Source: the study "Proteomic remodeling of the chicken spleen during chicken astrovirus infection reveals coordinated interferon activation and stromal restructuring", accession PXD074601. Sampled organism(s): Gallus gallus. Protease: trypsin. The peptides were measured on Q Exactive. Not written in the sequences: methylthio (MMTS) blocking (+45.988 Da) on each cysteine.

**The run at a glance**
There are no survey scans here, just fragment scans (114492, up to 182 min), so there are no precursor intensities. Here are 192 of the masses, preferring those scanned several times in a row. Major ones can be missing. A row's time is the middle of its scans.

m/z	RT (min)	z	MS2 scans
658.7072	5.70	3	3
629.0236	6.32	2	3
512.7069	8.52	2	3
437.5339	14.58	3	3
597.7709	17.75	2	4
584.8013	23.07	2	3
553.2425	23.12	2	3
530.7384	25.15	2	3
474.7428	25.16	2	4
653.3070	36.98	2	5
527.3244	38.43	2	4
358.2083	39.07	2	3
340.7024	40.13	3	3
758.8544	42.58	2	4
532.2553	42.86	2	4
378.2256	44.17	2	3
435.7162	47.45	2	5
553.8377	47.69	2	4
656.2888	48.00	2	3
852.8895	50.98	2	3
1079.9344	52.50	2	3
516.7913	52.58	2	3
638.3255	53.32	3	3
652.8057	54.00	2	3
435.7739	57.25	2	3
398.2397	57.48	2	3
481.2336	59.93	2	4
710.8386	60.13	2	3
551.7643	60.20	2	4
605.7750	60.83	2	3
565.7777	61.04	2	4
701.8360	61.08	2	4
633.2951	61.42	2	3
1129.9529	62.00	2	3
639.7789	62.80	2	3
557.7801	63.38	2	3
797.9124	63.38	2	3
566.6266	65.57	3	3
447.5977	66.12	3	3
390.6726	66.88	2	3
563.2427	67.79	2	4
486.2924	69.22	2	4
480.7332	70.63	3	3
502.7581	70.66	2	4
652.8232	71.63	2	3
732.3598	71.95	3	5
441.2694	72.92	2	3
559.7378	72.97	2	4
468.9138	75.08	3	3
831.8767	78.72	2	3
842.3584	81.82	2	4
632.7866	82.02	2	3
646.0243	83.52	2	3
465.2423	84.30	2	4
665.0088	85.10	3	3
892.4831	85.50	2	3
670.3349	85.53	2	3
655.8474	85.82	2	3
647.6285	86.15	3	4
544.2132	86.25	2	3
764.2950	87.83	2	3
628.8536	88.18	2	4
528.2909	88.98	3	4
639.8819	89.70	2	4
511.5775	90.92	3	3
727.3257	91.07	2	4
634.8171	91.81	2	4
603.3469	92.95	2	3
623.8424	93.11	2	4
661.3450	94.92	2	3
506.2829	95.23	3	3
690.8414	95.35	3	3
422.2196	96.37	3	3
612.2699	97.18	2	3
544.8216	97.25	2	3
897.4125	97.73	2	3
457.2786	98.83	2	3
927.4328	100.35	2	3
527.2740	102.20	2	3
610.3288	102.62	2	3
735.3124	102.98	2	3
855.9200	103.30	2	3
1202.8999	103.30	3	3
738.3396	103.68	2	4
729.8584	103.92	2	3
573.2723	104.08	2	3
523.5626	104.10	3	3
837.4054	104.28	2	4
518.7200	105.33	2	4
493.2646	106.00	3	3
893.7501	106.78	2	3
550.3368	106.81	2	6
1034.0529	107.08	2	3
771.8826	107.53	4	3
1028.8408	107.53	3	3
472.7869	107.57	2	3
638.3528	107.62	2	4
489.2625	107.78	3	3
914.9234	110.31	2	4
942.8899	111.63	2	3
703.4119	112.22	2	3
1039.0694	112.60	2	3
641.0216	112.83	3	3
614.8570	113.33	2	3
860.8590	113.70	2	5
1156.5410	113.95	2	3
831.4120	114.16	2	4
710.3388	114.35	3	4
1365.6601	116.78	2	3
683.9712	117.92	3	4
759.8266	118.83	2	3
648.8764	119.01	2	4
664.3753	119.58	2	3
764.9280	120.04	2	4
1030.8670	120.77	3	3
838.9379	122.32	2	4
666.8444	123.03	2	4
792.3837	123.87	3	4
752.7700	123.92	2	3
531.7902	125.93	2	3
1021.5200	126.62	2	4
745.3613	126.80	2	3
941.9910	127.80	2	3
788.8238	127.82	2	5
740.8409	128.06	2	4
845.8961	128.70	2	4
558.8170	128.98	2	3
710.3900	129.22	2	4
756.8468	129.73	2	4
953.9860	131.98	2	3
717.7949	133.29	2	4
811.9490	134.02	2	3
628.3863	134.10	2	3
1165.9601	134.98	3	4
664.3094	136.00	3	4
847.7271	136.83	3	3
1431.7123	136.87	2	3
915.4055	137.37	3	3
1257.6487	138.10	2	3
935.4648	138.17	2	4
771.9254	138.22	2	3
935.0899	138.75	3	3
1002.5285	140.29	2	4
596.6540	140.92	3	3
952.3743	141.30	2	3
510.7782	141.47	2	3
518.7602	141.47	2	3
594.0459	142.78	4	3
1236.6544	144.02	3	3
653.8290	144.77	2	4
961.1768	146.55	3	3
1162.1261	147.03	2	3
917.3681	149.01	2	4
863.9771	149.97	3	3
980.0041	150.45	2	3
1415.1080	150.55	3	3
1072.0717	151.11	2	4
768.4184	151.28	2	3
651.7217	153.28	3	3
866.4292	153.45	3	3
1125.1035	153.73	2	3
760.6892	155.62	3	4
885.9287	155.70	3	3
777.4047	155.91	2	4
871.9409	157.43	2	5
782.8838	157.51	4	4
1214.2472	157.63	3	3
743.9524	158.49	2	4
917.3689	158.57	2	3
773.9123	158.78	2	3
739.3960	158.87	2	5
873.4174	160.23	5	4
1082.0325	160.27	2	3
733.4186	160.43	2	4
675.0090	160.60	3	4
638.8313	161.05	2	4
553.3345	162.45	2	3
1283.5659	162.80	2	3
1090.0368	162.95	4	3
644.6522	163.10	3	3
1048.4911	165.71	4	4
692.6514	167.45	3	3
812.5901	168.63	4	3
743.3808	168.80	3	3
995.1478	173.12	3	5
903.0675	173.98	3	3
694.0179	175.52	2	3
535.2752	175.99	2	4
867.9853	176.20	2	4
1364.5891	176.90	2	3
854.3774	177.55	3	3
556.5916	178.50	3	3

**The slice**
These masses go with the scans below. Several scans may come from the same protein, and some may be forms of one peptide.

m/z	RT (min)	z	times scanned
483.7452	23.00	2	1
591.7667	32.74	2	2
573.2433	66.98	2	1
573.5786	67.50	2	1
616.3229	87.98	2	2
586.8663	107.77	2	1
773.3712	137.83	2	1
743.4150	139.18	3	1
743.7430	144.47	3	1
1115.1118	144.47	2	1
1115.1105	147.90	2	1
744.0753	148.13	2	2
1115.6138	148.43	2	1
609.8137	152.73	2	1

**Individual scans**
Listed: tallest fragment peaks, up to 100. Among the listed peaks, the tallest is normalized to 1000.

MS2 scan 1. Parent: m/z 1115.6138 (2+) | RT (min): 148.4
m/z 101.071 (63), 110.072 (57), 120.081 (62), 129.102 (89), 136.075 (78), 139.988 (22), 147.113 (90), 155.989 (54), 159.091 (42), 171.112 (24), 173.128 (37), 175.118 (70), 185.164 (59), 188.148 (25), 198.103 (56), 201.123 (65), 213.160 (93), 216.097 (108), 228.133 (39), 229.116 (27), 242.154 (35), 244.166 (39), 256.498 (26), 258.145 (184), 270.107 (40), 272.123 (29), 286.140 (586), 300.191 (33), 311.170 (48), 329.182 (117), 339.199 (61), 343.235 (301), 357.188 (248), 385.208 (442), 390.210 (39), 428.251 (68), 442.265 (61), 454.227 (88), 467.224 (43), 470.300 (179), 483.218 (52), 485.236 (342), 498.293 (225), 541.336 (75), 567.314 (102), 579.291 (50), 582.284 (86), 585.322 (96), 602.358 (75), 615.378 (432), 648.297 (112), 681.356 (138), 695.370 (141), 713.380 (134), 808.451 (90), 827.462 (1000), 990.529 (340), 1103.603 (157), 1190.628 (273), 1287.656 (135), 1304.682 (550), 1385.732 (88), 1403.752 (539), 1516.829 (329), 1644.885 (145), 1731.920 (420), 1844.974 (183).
Fragment annotation: 147.113 is y1; 343.235 is y3; 615.378 is y6; 827.462 is y8; 990.529 is y9; 1103.603 is y10; 1190.628 is y11; 1304.682 is y12; 1403.752 is y13; 1516.829 is y14; 1644.885 is y15; 1731.920 is y16; 286.140 is b3; 385.208 is b4; 498.293 is b5; 585.322 is b6; 713.380 is b7; 129.102 is y1-H2O; 541.336 is y5-NH3; 1287.656 is y12-NH3; 567.314 is b6-H2O; 695.370 is b7-H2O; 808.451 is b8-H2O; 1385.732 is b13-NH3; 258.145 is a3; 171.112 is internal GI; 173.128 is internal LS-CO; 185.164 is internal IV-CO; 201.123 is internal LS; 213.160 is internal IV; 216.097 is internal SQ; 270.107 is internal PDG; 300.191 is internal VLS; 311.170 is internal LSQ-H2O; 329.182 is internal LSQ; 428.251 is internal VLSQ; 442.265 is internal LSQL; 485.236 is internal PDGSK; 582.284 is internal PDGSKP; 101.071 is immonium Q; 136.075 is immonium Y
Peptide: N(deam)GIVLSQLVNSLYPDGSKPVK with an M+1 precursor - 90%

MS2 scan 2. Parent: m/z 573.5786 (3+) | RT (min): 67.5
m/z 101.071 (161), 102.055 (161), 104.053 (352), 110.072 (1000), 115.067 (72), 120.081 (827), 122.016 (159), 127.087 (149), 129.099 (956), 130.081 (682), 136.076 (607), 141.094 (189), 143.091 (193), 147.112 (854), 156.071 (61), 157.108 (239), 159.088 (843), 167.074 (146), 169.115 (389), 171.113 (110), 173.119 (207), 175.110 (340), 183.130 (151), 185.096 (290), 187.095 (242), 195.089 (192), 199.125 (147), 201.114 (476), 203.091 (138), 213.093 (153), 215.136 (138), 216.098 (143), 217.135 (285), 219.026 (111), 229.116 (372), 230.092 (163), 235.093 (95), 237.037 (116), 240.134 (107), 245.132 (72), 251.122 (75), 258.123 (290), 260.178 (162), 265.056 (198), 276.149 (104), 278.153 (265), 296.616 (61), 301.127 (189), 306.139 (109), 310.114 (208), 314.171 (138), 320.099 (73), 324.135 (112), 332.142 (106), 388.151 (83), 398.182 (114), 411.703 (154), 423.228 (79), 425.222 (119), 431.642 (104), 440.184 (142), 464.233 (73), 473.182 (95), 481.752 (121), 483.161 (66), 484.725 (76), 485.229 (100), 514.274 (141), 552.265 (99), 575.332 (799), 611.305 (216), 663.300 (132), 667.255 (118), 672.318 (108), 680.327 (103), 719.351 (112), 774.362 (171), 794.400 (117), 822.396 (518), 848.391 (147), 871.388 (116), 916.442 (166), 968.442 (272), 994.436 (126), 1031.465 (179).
Fragment annotation: 147.112 is y1; 278.153 is y2; 425.222 is y3; 611.305 is y4; 822.396 is y6; 411.703 is y6^2; 994.436 is y8; 310.114 is internal DGH; 398.182 is internal PNW; 104.053 is immonium M; 110.072 is immonium H; 120.081 is immonium F; 136.076 is immonium Y
Peptide: NDGHYHGDPNWFMK with an M+1 precursor - 80%; else something unlisted - 20%

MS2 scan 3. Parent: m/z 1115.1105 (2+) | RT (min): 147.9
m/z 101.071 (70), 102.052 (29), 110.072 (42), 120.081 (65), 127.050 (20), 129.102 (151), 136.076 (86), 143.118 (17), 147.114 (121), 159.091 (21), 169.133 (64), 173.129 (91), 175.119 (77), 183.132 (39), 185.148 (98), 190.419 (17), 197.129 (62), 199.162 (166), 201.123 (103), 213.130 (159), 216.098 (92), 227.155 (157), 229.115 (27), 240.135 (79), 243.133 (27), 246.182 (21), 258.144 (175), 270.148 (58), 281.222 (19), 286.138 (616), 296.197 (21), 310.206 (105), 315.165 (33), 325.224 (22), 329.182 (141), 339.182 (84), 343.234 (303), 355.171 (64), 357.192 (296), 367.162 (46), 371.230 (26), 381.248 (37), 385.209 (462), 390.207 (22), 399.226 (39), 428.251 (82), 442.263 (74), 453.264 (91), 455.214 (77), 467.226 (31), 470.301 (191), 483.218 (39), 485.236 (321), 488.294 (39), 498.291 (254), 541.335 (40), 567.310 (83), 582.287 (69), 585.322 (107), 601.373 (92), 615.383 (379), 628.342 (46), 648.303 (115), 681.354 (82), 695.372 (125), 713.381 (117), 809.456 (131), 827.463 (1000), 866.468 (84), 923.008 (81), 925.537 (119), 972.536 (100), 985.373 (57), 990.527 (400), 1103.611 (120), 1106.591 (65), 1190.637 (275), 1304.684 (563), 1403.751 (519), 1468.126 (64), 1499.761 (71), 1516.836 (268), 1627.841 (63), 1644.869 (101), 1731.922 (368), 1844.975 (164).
Fragment annotation: 147.114 is y1; 246.182 is y2; 343.234 is y3; 615.383 is y6; 827.463 is y8; 990.527 is y9; 1103.611 is y10; 1190.637 is y11; 1304.684 is y12; 1403.751 is y13; 1516.836 is y14; 1731.922 is y16; 866.468 is y16^2; 923.008 is y17^2; 972.536 is y18^2; 286.138 is b3; 385.209 is b4; 498.291 is b5; 585.322 is b6; 713.381 is b7; 925.537 is b9; 129.102 is y1-H2O; 325.224 is y3-H2O; 541.335 is y5-NH3; 567.310 is b6-H2O; 695.372 is b7-H2O; 258.144 is a3; 470.301 is a5; 1106.591 is precursor-NH3^2; 169.133 is internal PV-CO; 173.129 is internal LS-CO; 197.129 is internal PV; 201.123 is internal LS; 216.098 is internal SQ; 315.165 is internal NSL; 329.182 is internal LSQ; 428.251 is internal VLSQ; 442.263 is internal LSQL; 485.236 is internal PDGSK; 582.287 is internal PDGSKP; 101.071 is immonium Q; 136.076 is immonium Y
Peptide: N(deam)GIVLSQLVNSLYPDGSKPVK - 98%

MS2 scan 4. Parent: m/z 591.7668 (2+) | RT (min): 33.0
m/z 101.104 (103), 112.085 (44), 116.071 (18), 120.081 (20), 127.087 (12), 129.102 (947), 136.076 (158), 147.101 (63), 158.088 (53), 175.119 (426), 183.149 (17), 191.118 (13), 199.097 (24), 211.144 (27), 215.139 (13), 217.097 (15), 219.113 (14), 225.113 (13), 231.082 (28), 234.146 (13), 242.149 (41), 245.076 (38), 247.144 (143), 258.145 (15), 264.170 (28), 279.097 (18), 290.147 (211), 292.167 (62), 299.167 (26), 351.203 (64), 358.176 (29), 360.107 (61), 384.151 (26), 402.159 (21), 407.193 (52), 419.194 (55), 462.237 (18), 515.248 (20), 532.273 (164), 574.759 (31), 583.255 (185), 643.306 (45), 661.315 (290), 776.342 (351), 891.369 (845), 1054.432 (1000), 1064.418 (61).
Fragment annotation: 175.119 is y1; 290.147 is y2; 532.273 is y4; 661.315 is y5; 776.342 is y6; 891.369 is y7; 1054.432 is y8; 292.167 is b2; 407.193 is b3; 402.159 is y3-NH3; 515.248 is y4-NH3; 643.306 is y5-H2O; 264.170 is a2; 583.255 is precursor-NH3^2; 245.076 is internal DE; 279.097 is internal YD; 360.107 is internal DDE; 136.076 is immonium Y
Peptide: KYDDELEDR - 99%

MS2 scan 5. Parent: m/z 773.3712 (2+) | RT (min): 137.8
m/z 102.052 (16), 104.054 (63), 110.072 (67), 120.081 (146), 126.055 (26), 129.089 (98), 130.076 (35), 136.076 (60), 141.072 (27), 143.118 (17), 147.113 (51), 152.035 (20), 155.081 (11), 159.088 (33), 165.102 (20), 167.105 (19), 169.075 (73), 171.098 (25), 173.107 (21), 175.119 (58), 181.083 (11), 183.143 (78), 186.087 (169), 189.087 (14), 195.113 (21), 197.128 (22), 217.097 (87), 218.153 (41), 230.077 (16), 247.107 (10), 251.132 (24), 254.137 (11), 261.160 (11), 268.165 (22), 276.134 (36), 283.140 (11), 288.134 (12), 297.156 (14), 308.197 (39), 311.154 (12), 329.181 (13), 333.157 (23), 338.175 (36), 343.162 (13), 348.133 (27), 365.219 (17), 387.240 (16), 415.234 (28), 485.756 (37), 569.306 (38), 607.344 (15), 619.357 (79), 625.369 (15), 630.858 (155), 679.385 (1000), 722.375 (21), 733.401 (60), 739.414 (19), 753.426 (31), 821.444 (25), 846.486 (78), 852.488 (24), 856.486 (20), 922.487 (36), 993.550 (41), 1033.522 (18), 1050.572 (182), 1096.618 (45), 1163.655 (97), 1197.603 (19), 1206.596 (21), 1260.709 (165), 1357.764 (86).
Fragment annotation: 147.113 is y1; 218.153 is y2; 607.344 is y5; 722.375 is y6; 821.444 is y7; 922.487 is y8; 1197.603 is y10; 329.181 is y3-H2O; 1033.522 is y9-NH3; 189.087 is a2; 104.054 is immonium M; 120.081 is immonium F
Peptide: TDMFQTVDLFEAK with an M+1 precursor - 90%

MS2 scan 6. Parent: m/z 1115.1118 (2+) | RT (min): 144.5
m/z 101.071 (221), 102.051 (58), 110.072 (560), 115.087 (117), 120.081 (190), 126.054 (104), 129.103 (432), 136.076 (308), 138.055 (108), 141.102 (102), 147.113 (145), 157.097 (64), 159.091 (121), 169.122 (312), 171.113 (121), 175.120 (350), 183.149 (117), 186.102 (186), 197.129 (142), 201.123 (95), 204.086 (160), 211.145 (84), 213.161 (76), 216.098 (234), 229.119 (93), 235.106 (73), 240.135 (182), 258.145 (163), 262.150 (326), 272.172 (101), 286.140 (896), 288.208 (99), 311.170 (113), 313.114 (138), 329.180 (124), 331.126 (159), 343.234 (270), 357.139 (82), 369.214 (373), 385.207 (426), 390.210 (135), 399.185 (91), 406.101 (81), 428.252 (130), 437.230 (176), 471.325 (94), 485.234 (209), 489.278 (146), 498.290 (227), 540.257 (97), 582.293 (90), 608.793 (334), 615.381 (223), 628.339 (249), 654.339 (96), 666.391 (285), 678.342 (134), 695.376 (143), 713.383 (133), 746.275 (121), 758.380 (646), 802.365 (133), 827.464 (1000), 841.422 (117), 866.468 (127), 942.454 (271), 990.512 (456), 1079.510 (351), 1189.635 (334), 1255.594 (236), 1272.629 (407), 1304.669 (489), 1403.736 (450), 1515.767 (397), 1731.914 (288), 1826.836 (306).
The same precursor as scan 3, but 3 min earlier. Recurring here: that scan's y3, y6, y8, y9, y12, y13, y16 and y16^2.
Fragment annotation: 147.113 is y1; 343.234 is y3; 471.325 is y4; 615.381 is y6; 827.464 is y8; 990.512 is y9; 1304.669 is y12; 1403.736 is y13; 1731.914 is y16; 866.468 is y16^2; 286.140 is b3; 385.207 is b4; 498.290 is b5; 713.383 is b7; 129.103 is y1-H2O; 695.376 is b7-H2O; 258.145 is a3; 311.170 is internal LSQ-H2O; 329.180 is internal LSQ; 357.139 is internal PDGS; 428.252 is internal VLSQ; 485.234 is internal PDGSK; 101.071 is immonium Q; 136.076 is immonium Y
Peptide: N(deam)GIVLSQLVNSLYPDGSKPVK - 98%

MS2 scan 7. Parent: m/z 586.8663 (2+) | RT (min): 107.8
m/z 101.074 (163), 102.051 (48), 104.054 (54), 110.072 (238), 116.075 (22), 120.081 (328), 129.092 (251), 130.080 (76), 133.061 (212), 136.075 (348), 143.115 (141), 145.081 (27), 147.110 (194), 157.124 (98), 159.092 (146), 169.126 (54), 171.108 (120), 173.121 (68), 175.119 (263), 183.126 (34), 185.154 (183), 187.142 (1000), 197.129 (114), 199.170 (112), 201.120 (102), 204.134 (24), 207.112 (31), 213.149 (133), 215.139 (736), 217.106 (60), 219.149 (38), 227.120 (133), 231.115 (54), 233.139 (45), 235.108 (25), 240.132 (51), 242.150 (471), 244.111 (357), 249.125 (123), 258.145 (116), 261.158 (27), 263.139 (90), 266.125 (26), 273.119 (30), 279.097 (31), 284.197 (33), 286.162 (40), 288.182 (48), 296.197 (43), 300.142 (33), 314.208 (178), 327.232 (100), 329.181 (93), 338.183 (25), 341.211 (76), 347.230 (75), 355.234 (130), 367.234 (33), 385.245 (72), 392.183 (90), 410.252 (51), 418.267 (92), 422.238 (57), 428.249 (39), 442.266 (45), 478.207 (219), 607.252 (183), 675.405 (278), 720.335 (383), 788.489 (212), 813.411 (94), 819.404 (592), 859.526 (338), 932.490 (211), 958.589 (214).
Fragment annotation: 347.230 is y3; 418.267 is y4; 675.405 is y7; 788.489 is y8; 859.526 is y9; 958.589 is y10; 215.139 is b2; 314.208 is b3; 385.245 is b4; 197.129 is b2-H2O; 296.197 is b3-H2O; 367.234 is b4-H2O; 187.142 is a2; 240.132 is internal LGS-H2O; 258.145 is internal LGS; 284.197 is internal LVA; 329.181 is internal ALGS
Peptide: TLVALGSLAVTK - 99%
Apparently also in the isolation window: GALIVLEGMDR, 2+, precursor 587.32. Ions: 175.119 is y1; 242.150 is b3; 355.234 is b4; 478.207 is y4; 607.252 is y5; 720.335 is y6; 819.404 is y7; 932.490 is y8

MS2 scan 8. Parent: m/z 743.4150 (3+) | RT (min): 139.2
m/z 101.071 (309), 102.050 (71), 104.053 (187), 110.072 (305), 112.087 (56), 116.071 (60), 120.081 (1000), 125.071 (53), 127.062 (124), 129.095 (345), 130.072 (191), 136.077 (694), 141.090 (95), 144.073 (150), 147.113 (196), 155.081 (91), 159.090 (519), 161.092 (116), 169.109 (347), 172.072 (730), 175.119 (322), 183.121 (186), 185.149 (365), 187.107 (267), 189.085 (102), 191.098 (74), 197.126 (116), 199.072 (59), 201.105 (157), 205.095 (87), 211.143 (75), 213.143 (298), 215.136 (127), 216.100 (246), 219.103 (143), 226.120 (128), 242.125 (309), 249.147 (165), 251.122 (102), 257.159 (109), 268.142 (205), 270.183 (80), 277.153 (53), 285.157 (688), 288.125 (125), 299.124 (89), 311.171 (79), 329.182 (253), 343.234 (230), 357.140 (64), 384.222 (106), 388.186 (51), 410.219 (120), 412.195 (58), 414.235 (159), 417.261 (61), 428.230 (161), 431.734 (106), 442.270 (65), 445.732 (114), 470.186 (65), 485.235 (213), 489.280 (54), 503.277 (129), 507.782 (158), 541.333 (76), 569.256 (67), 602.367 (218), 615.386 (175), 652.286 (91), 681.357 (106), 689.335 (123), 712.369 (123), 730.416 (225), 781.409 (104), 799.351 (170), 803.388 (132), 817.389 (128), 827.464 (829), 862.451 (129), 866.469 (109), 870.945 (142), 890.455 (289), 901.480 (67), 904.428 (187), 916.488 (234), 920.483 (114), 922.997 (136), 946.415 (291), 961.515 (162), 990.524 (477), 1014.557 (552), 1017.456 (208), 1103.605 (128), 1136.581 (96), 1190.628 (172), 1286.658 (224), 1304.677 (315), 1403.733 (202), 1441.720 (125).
Against scan 3, this peptide measures about 0.98 Da lighter. Shared peaks include that scan's y8, y9, y10, y11, y12, y13, y16^2 and y17^2. Moved by the same mass: that scan's b3 to 285.157, b4 to 384.222.
Fragment annotation: 147.113 is y1; 343.234 is y3; 615.386 is y6; 730.416 is y7; 827.464 is y8; 414.235 is y8^2; 990.524 is y9; 1103.605 is y10; 1190.628 is y11; 1304.677 is y12; 1403.733 is y13; 866.469 is y16^2; 922.997 is y17^2; 172.072 is b2; 285.157 is b3; 384.222 is b4; 541.333 is y5-NH3; 1286.658 is y12-H2O; 257.159 is a3; 270.183 is internal GIV; 311.171 is internal LSQ-H2O; 329.182 is internal LSQ; 357.140 is internal PDGS; 388.186 is internal DGSK; 485.235 is internal PDGSK; 101.071 is immonium Q; 136.077 is immonium Y
Peptide: NGIVLSQLVNSLYPDGSKPVK - 99%

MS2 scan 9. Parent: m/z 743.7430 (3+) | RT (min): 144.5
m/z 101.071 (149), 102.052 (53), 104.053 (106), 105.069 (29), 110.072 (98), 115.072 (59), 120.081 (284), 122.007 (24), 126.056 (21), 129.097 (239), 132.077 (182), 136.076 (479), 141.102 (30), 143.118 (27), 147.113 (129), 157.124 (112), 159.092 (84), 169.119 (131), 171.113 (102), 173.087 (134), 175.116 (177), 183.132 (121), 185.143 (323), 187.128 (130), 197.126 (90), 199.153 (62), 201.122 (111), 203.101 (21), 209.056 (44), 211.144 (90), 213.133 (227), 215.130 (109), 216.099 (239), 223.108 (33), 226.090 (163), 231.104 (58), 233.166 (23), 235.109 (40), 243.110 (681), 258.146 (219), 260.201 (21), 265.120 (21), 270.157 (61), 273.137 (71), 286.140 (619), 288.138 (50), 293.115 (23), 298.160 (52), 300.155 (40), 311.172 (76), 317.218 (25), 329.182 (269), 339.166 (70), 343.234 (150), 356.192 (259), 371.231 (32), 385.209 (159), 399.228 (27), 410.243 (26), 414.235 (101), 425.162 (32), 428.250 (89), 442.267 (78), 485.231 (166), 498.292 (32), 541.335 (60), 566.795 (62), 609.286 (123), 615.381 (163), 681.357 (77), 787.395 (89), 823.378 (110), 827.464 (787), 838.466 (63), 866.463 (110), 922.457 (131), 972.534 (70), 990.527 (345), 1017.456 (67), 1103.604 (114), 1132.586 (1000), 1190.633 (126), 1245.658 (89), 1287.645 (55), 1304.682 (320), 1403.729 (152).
Same neutral mass as scan 3, in a different charge state, but 3 min earlier. Recurring here: that scan's y6, y8, y9, y10, y11, y12, y16^2 and y18^2.
Fragment annotation: 147.113 is y1; 343.234 is y3; 615.381 is y6; 827.464 is y8; 414.235 is y8^2; 990.527 is y9; 1103.604 is y10; 1190.633 is y11; 1304.682 is y12; 866.463 is y16^2; 972.534 is y18^2; 286.140 is b3; 385.209 is b4; 498.292 is b5; 541.335 is y5-NH3; 1287.645 is y12-NH3; 258.146 is a3; 311.172 is internal LSQ-H2O; 329.182 is internal LSQ; 428.250 is internal VLSQ; 442.267 is internal LSQL; 101.071 is immonium Q; 136.076 is immonium Y
Peptide: N(deam)GIVLSQLVNSLYPDGSKPVK - 95%

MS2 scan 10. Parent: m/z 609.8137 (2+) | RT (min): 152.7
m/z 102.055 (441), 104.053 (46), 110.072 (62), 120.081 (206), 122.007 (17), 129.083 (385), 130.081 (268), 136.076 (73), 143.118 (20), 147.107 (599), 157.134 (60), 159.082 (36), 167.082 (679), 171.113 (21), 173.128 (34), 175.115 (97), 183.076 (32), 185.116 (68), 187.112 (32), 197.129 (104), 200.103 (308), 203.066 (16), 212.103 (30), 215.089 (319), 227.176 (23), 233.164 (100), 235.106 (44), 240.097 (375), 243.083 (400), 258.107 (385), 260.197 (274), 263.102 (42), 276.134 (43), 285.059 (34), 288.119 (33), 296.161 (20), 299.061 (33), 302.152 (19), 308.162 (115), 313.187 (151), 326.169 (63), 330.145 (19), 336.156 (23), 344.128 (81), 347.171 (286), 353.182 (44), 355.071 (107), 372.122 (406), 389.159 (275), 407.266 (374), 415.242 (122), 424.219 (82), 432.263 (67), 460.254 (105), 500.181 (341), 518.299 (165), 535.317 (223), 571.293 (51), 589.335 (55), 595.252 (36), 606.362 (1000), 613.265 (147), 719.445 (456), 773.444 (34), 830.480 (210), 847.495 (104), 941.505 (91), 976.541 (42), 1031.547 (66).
Fragment annotation: 260.197 is y2; 407.266 is y3; 606.362 is y5; 719.445 is y6; 976.541 is y8; 243.083 is b2; 372.122 is b3; 500.181 is b4; 613.265 is b5; 518.299 is y4-NH3; 589.335 is y5-NH3; 830.480 is y7-NH3; 595.252 is b5-H2O; 344.128 is a3; 200.103 is internal AQ; 240.097 is internal EQ-H2O; 258.107 is internal EQ; 276.134 is internal QF; 313.187 is internal QIA; 347.171 is internal AQF; 460.254 is internal IAQF; 102.055 is immonium E; 104.053 is immonium M; 120.081 is immonium F
Peptide: (pyro)-QMEQIAQFLK - 99%

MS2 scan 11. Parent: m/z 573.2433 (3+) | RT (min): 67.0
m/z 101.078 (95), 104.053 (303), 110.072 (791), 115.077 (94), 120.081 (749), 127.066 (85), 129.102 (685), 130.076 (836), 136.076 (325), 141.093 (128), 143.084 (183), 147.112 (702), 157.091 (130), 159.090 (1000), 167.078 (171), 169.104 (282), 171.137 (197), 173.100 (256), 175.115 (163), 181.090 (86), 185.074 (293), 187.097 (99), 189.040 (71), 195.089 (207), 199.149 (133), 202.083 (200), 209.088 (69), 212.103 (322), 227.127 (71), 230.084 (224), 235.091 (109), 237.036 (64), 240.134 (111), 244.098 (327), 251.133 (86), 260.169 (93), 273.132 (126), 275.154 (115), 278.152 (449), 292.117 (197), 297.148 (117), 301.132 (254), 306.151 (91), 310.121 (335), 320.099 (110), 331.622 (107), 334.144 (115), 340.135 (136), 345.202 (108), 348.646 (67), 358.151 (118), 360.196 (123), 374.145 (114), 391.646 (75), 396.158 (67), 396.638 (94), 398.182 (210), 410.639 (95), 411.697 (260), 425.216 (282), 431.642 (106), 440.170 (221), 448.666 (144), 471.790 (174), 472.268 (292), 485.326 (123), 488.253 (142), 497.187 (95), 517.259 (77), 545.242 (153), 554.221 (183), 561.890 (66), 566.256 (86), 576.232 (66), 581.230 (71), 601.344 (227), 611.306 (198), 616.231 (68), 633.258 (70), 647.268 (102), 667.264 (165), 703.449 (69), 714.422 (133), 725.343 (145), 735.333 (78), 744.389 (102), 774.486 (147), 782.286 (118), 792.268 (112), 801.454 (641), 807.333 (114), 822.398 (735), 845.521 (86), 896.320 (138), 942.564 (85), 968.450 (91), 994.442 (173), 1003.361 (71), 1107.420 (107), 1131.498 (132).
Fragment annotation: 147.112 is y1; 278.152 is y2; 425.216 is y3; 611.306 is y4; 306.151 is y4^2; 725.343 is y5; 822.398 is y6; 411.697 is y6^2; 994.442 is y8; 1131.498 is y9; 566.256 is y9^2; 896.320 is b8; 448.666 is b8^2; 497.187 is b9^2; 1107.420 is b10; 554.221 is b10^2; 129.102 is y1-H2O; 202.083 is a2; 358.151 is internal GHY; 398.182 is internal PNW; 104.053 is immonium M; 110.072 is immonium H; 120.081 is immonium F; 136.076 is immonium Y; 159.090 is immonium W
Peptide: NDGHYHGDPNWFMK - 99%

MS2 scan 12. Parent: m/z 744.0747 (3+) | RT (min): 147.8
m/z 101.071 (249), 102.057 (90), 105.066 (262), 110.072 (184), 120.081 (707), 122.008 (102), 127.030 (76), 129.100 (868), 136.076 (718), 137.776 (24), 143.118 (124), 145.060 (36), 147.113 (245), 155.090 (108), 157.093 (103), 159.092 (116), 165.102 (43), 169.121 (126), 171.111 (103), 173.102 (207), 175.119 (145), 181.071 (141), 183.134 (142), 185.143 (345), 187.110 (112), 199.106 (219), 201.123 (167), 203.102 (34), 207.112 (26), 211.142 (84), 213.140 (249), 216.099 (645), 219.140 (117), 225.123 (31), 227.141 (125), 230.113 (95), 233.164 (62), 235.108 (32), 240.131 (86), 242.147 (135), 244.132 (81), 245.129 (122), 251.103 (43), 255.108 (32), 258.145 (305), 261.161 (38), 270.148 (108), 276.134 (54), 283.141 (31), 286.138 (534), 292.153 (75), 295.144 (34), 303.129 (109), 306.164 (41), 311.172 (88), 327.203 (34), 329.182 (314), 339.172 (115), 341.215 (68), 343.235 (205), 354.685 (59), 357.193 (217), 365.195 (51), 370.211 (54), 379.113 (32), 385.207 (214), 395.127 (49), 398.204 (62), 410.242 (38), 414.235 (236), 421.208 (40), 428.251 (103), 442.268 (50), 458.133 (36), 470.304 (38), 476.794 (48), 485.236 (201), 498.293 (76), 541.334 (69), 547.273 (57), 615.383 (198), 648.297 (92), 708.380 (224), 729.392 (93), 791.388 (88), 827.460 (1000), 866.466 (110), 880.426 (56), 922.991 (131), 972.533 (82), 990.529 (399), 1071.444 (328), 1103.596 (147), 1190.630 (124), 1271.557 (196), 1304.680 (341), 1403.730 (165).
Fragment annotation: 147.113 is y1; 343.235 is y3; 615.383 is y6; 827.460 is y8; 414.235 is y8^2; 990.529 is y9; 1103.596 is y10; 1190.630 is y11; 1304.680 is y12; 1403.730 is y13; 866.466 is y16^2; 922.991 is y17^2; 972.533 is y18^2; 286.138 is b3; 385.207 is b4; 498.293 is b5; 541.334 is y5-NH3; 357.193 is y7-NH3^2; 145.060 is a2; 258.145 is a3; 311.172 is internal LSQ-H2O; 327.203 is internal LVN; 329.182 is internal LSQ; 341.215 is internal QLV; 370.211 is internal GSKP; 428.251 is internal VLSQ; 442.268 is internal LSQL; 485.236 is internal PDGSK; 101.071 is immonium Q; 136.076 is immonium Y
Peptide: N(deam)GIVLSQLVNSLYPDGSKPVK with an M+1 precursor - 90%

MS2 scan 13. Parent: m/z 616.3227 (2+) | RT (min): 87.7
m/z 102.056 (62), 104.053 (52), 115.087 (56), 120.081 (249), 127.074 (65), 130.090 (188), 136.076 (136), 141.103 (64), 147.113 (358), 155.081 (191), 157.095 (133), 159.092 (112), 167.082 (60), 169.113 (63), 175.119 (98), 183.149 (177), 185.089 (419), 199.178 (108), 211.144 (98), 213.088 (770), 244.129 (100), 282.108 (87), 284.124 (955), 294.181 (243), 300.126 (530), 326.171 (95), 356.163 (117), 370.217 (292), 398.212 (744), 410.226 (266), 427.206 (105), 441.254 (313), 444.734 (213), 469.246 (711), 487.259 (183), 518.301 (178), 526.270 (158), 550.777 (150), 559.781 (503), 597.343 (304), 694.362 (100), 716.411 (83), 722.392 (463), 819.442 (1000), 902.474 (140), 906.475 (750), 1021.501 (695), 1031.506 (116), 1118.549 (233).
Fragment annotation: 147.113 is y1; 294.181 is y2; 722.392 is y6; 819.442 is y7; 410.226 is y7^2; 906.475 is y8; 1021.501 is y9; 1118.549 is y10; 559.781 is y10^2; 211.144 is b2; 326.171 is b3; 444.734 is y8-H2O^2; 550.777 is y10-H2O^2; 183.149 is a2; 213.088 is internal PD; 526.270 is internal PPTMV; 104.053 is immonium M; 120.081 is immonium F
Peptide: IPDSPPTMVFK - 99%

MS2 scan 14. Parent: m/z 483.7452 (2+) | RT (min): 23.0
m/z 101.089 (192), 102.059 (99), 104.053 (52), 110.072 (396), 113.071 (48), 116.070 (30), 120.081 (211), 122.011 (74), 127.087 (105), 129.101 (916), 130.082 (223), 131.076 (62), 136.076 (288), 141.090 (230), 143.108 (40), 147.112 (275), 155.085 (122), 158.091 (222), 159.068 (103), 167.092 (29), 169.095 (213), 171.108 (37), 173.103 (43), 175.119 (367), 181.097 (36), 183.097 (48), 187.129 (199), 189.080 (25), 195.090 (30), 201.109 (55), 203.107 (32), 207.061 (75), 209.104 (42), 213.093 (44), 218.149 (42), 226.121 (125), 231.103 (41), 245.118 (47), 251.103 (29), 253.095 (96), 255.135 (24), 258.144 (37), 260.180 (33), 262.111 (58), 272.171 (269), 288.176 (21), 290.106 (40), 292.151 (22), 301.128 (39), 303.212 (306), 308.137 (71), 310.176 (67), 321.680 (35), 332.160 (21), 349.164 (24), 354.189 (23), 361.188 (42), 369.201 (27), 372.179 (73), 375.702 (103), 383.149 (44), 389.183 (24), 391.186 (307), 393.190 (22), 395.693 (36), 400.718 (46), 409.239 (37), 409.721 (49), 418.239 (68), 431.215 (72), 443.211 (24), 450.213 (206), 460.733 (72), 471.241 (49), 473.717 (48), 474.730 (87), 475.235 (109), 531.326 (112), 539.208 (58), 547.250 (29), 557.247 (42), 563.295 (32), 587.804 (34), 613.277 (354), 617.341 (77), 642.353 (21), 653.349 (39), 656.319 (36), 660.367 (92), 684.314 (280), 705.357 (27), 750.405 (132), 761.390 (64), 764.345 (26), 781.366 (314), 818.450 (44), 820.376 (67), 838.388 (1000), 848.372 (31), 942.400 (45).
Fragment annotation: 175.119 is y1; 393.190 is y3; 450.213 is y4; 613.277 is y5; 684.314 is y6; 781.366 is y7; 391.186 is y7^2; 838.388 is y8; 158.091 is y1-NH3; 764.345 is y7-NH3; 820.376 is y8-H2O; 169.095 is b2-NH3; 475.235 is precursor-NH3^2; 332.160 is internal PAY; 389.183 is internal GPAY; 104.053 is immonium M; 136.076 is immonium Y
Peptide: KGPAYGMSR - 99%

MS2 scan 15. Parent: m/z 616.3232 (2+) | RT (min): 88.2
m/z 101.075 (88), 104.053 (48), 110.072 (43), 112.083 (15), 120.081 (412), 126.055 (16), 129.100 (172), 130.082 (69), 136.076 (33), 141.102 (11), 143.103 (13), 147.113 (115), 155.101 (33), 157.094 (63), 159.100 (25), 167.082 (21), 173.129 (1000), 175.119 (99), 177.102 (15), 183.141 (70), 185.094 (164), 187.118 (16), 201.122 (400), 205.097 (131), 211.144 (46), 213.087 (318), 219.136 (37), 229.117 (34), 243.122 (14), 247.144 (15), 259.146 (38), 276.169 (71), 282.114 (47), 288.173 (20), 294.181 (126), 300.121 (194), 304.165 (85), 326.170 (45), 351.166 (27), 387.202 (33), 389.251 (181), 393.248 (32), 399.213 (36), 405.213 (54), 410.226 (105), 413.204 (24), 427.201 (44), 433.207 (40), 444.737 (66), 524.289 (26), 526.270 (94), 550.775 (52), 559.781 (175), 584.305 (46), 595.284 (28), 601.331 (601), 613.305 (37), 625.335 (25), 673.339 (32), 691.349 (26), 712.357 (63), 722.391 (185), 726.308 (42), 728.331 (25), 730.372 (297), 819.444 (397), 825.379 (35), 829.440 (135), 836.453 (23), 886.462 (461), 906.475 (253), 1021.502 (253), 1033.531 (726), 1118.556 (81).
The same precursor as scan 13. Recurring here: scan 13's y2, y6, y7, y7^2, y8, y9, y10 and y10^2.
Fragment annotation: 147.113 is y1; 294.181 is y2; 393.248 is y3; 524.289 is y4; 625.335 is y5; 722.391 is y6; 819.444 is y7; 410.226 is y7^2; 906.475 is y8; 1021.502 is y9; 1118.556 is y10; 559.781 is y10^2; 211.144 is b2; 326.170 is b3; 413.204 is b4; 276.169 is y2-H2O; 304.165 is y5-H2O^2; 444.737 is y8-H2O^2; 550.775 is y10-H2O^2; 300.121 is internal PDS; 427.201 is internal PPTM; 526.270 is internal PPTMV; 673.339 is internal PPTMVF; 104.053 is immonium M; 120.081 is immonium F
Peptide: IPDSPPTMVFK - 99%

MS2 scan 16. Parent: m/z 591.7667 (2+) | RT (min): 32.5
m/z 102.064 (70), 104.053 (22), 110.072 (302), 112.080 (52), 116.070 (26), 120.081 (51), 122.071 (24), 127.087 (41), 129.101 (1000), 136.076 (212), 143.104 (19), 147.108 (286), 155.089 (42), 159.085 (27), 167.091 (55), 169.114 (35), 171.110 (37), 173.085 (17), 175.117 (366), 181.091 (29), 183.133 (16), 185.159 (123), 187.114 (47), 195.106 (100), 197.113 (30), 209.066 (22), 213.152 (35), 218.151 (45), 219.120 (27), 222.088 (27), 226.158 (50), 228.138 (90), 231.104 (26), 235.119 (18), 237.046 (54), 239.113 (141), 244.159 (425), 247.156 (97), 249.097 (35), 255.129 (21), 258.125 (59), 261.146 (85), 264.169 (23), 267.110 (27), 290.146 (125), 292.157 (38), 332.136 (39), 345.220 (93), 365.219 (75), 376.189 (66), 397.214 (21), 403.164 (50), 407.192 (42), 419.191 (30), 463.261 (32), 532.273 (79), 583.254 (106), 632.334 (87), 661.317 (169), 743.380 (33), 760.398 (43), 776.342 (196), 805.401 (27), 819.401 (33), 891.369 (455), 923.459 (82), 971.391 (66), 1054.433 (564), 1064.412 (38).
Same precursor as scan 4. Shared peaks include that scan's b3, y1, y2, y4, y5, y6, y7 and y8.
Fragment annotation: 175.117 is y1; 290.146 is y2; 419.191 is y3; 532.273 is y4; 661.317 is y5; 776.342 is y6; 891.369 is y7; 1054.433 is y8; 407.192 is b3; 258.125 is y4-NH3^2; 264.169 is a2; 583.254 is precursor-NH3^2; 136.076 is immonium Y
Peptide: KYDDELEDR - 99%

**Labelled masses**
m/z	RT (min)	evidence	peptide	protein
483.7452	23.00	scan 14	KGPAYGMSR	TAGLN
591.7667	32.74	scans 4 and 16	KYDDELEDR	TAGLN
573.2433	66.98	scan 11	NDGHYHGDPNWFMK	TAGLN
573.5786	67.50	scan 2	NDGHYHGDPNWFMK with an M+1 precursor (uncertain)	TAGLN, if the peptide is right
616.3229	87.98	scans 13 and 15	IPDSPPTMVFK	TAGLN
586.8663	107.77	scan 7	TLVALGSLAVTK	TAGLN
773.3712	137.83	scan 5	TDMFQTVDLFEAK with an M+1 precursor	TAGLN
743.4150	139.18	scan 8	NGIVLSQLVNSLYPDGSKPVK	TAGLN
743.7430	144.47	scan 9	N(deam)GIVLSQLVNSLYPDGSKPVK	TAGLN
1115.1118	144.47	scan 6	N(deam)GIVLSQLVNSLYPDGSKPVK	TAGLN
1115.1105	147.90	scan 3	N(deam)GIVLSQLVNSLYPDGSKPVK	TAGLN
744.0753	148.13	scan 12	N(deam)GIVLSQLVNSLYPDGSKPVK with an M+1 precursor	TAGLN
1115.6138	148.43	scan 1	N(deam)GIVLSQLVNSLYPDGSKPVK with an M+1 precursor	TAGLN
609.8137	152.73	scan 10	(pyro)-QMEQIAQFLK	TAGLN

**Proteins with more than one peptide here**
- Scans 1, 3, 4, 5, 6, 7, 8, 9, 10, 11, 12, 13, 14, 15 and 16: 8 peptides of Transgelin (TAGLN, P19966). These scans cover residues 4-12, 21-29, 58-99, 109-121 and 129-154 of its 200 residues. Scan 2 may belong here too.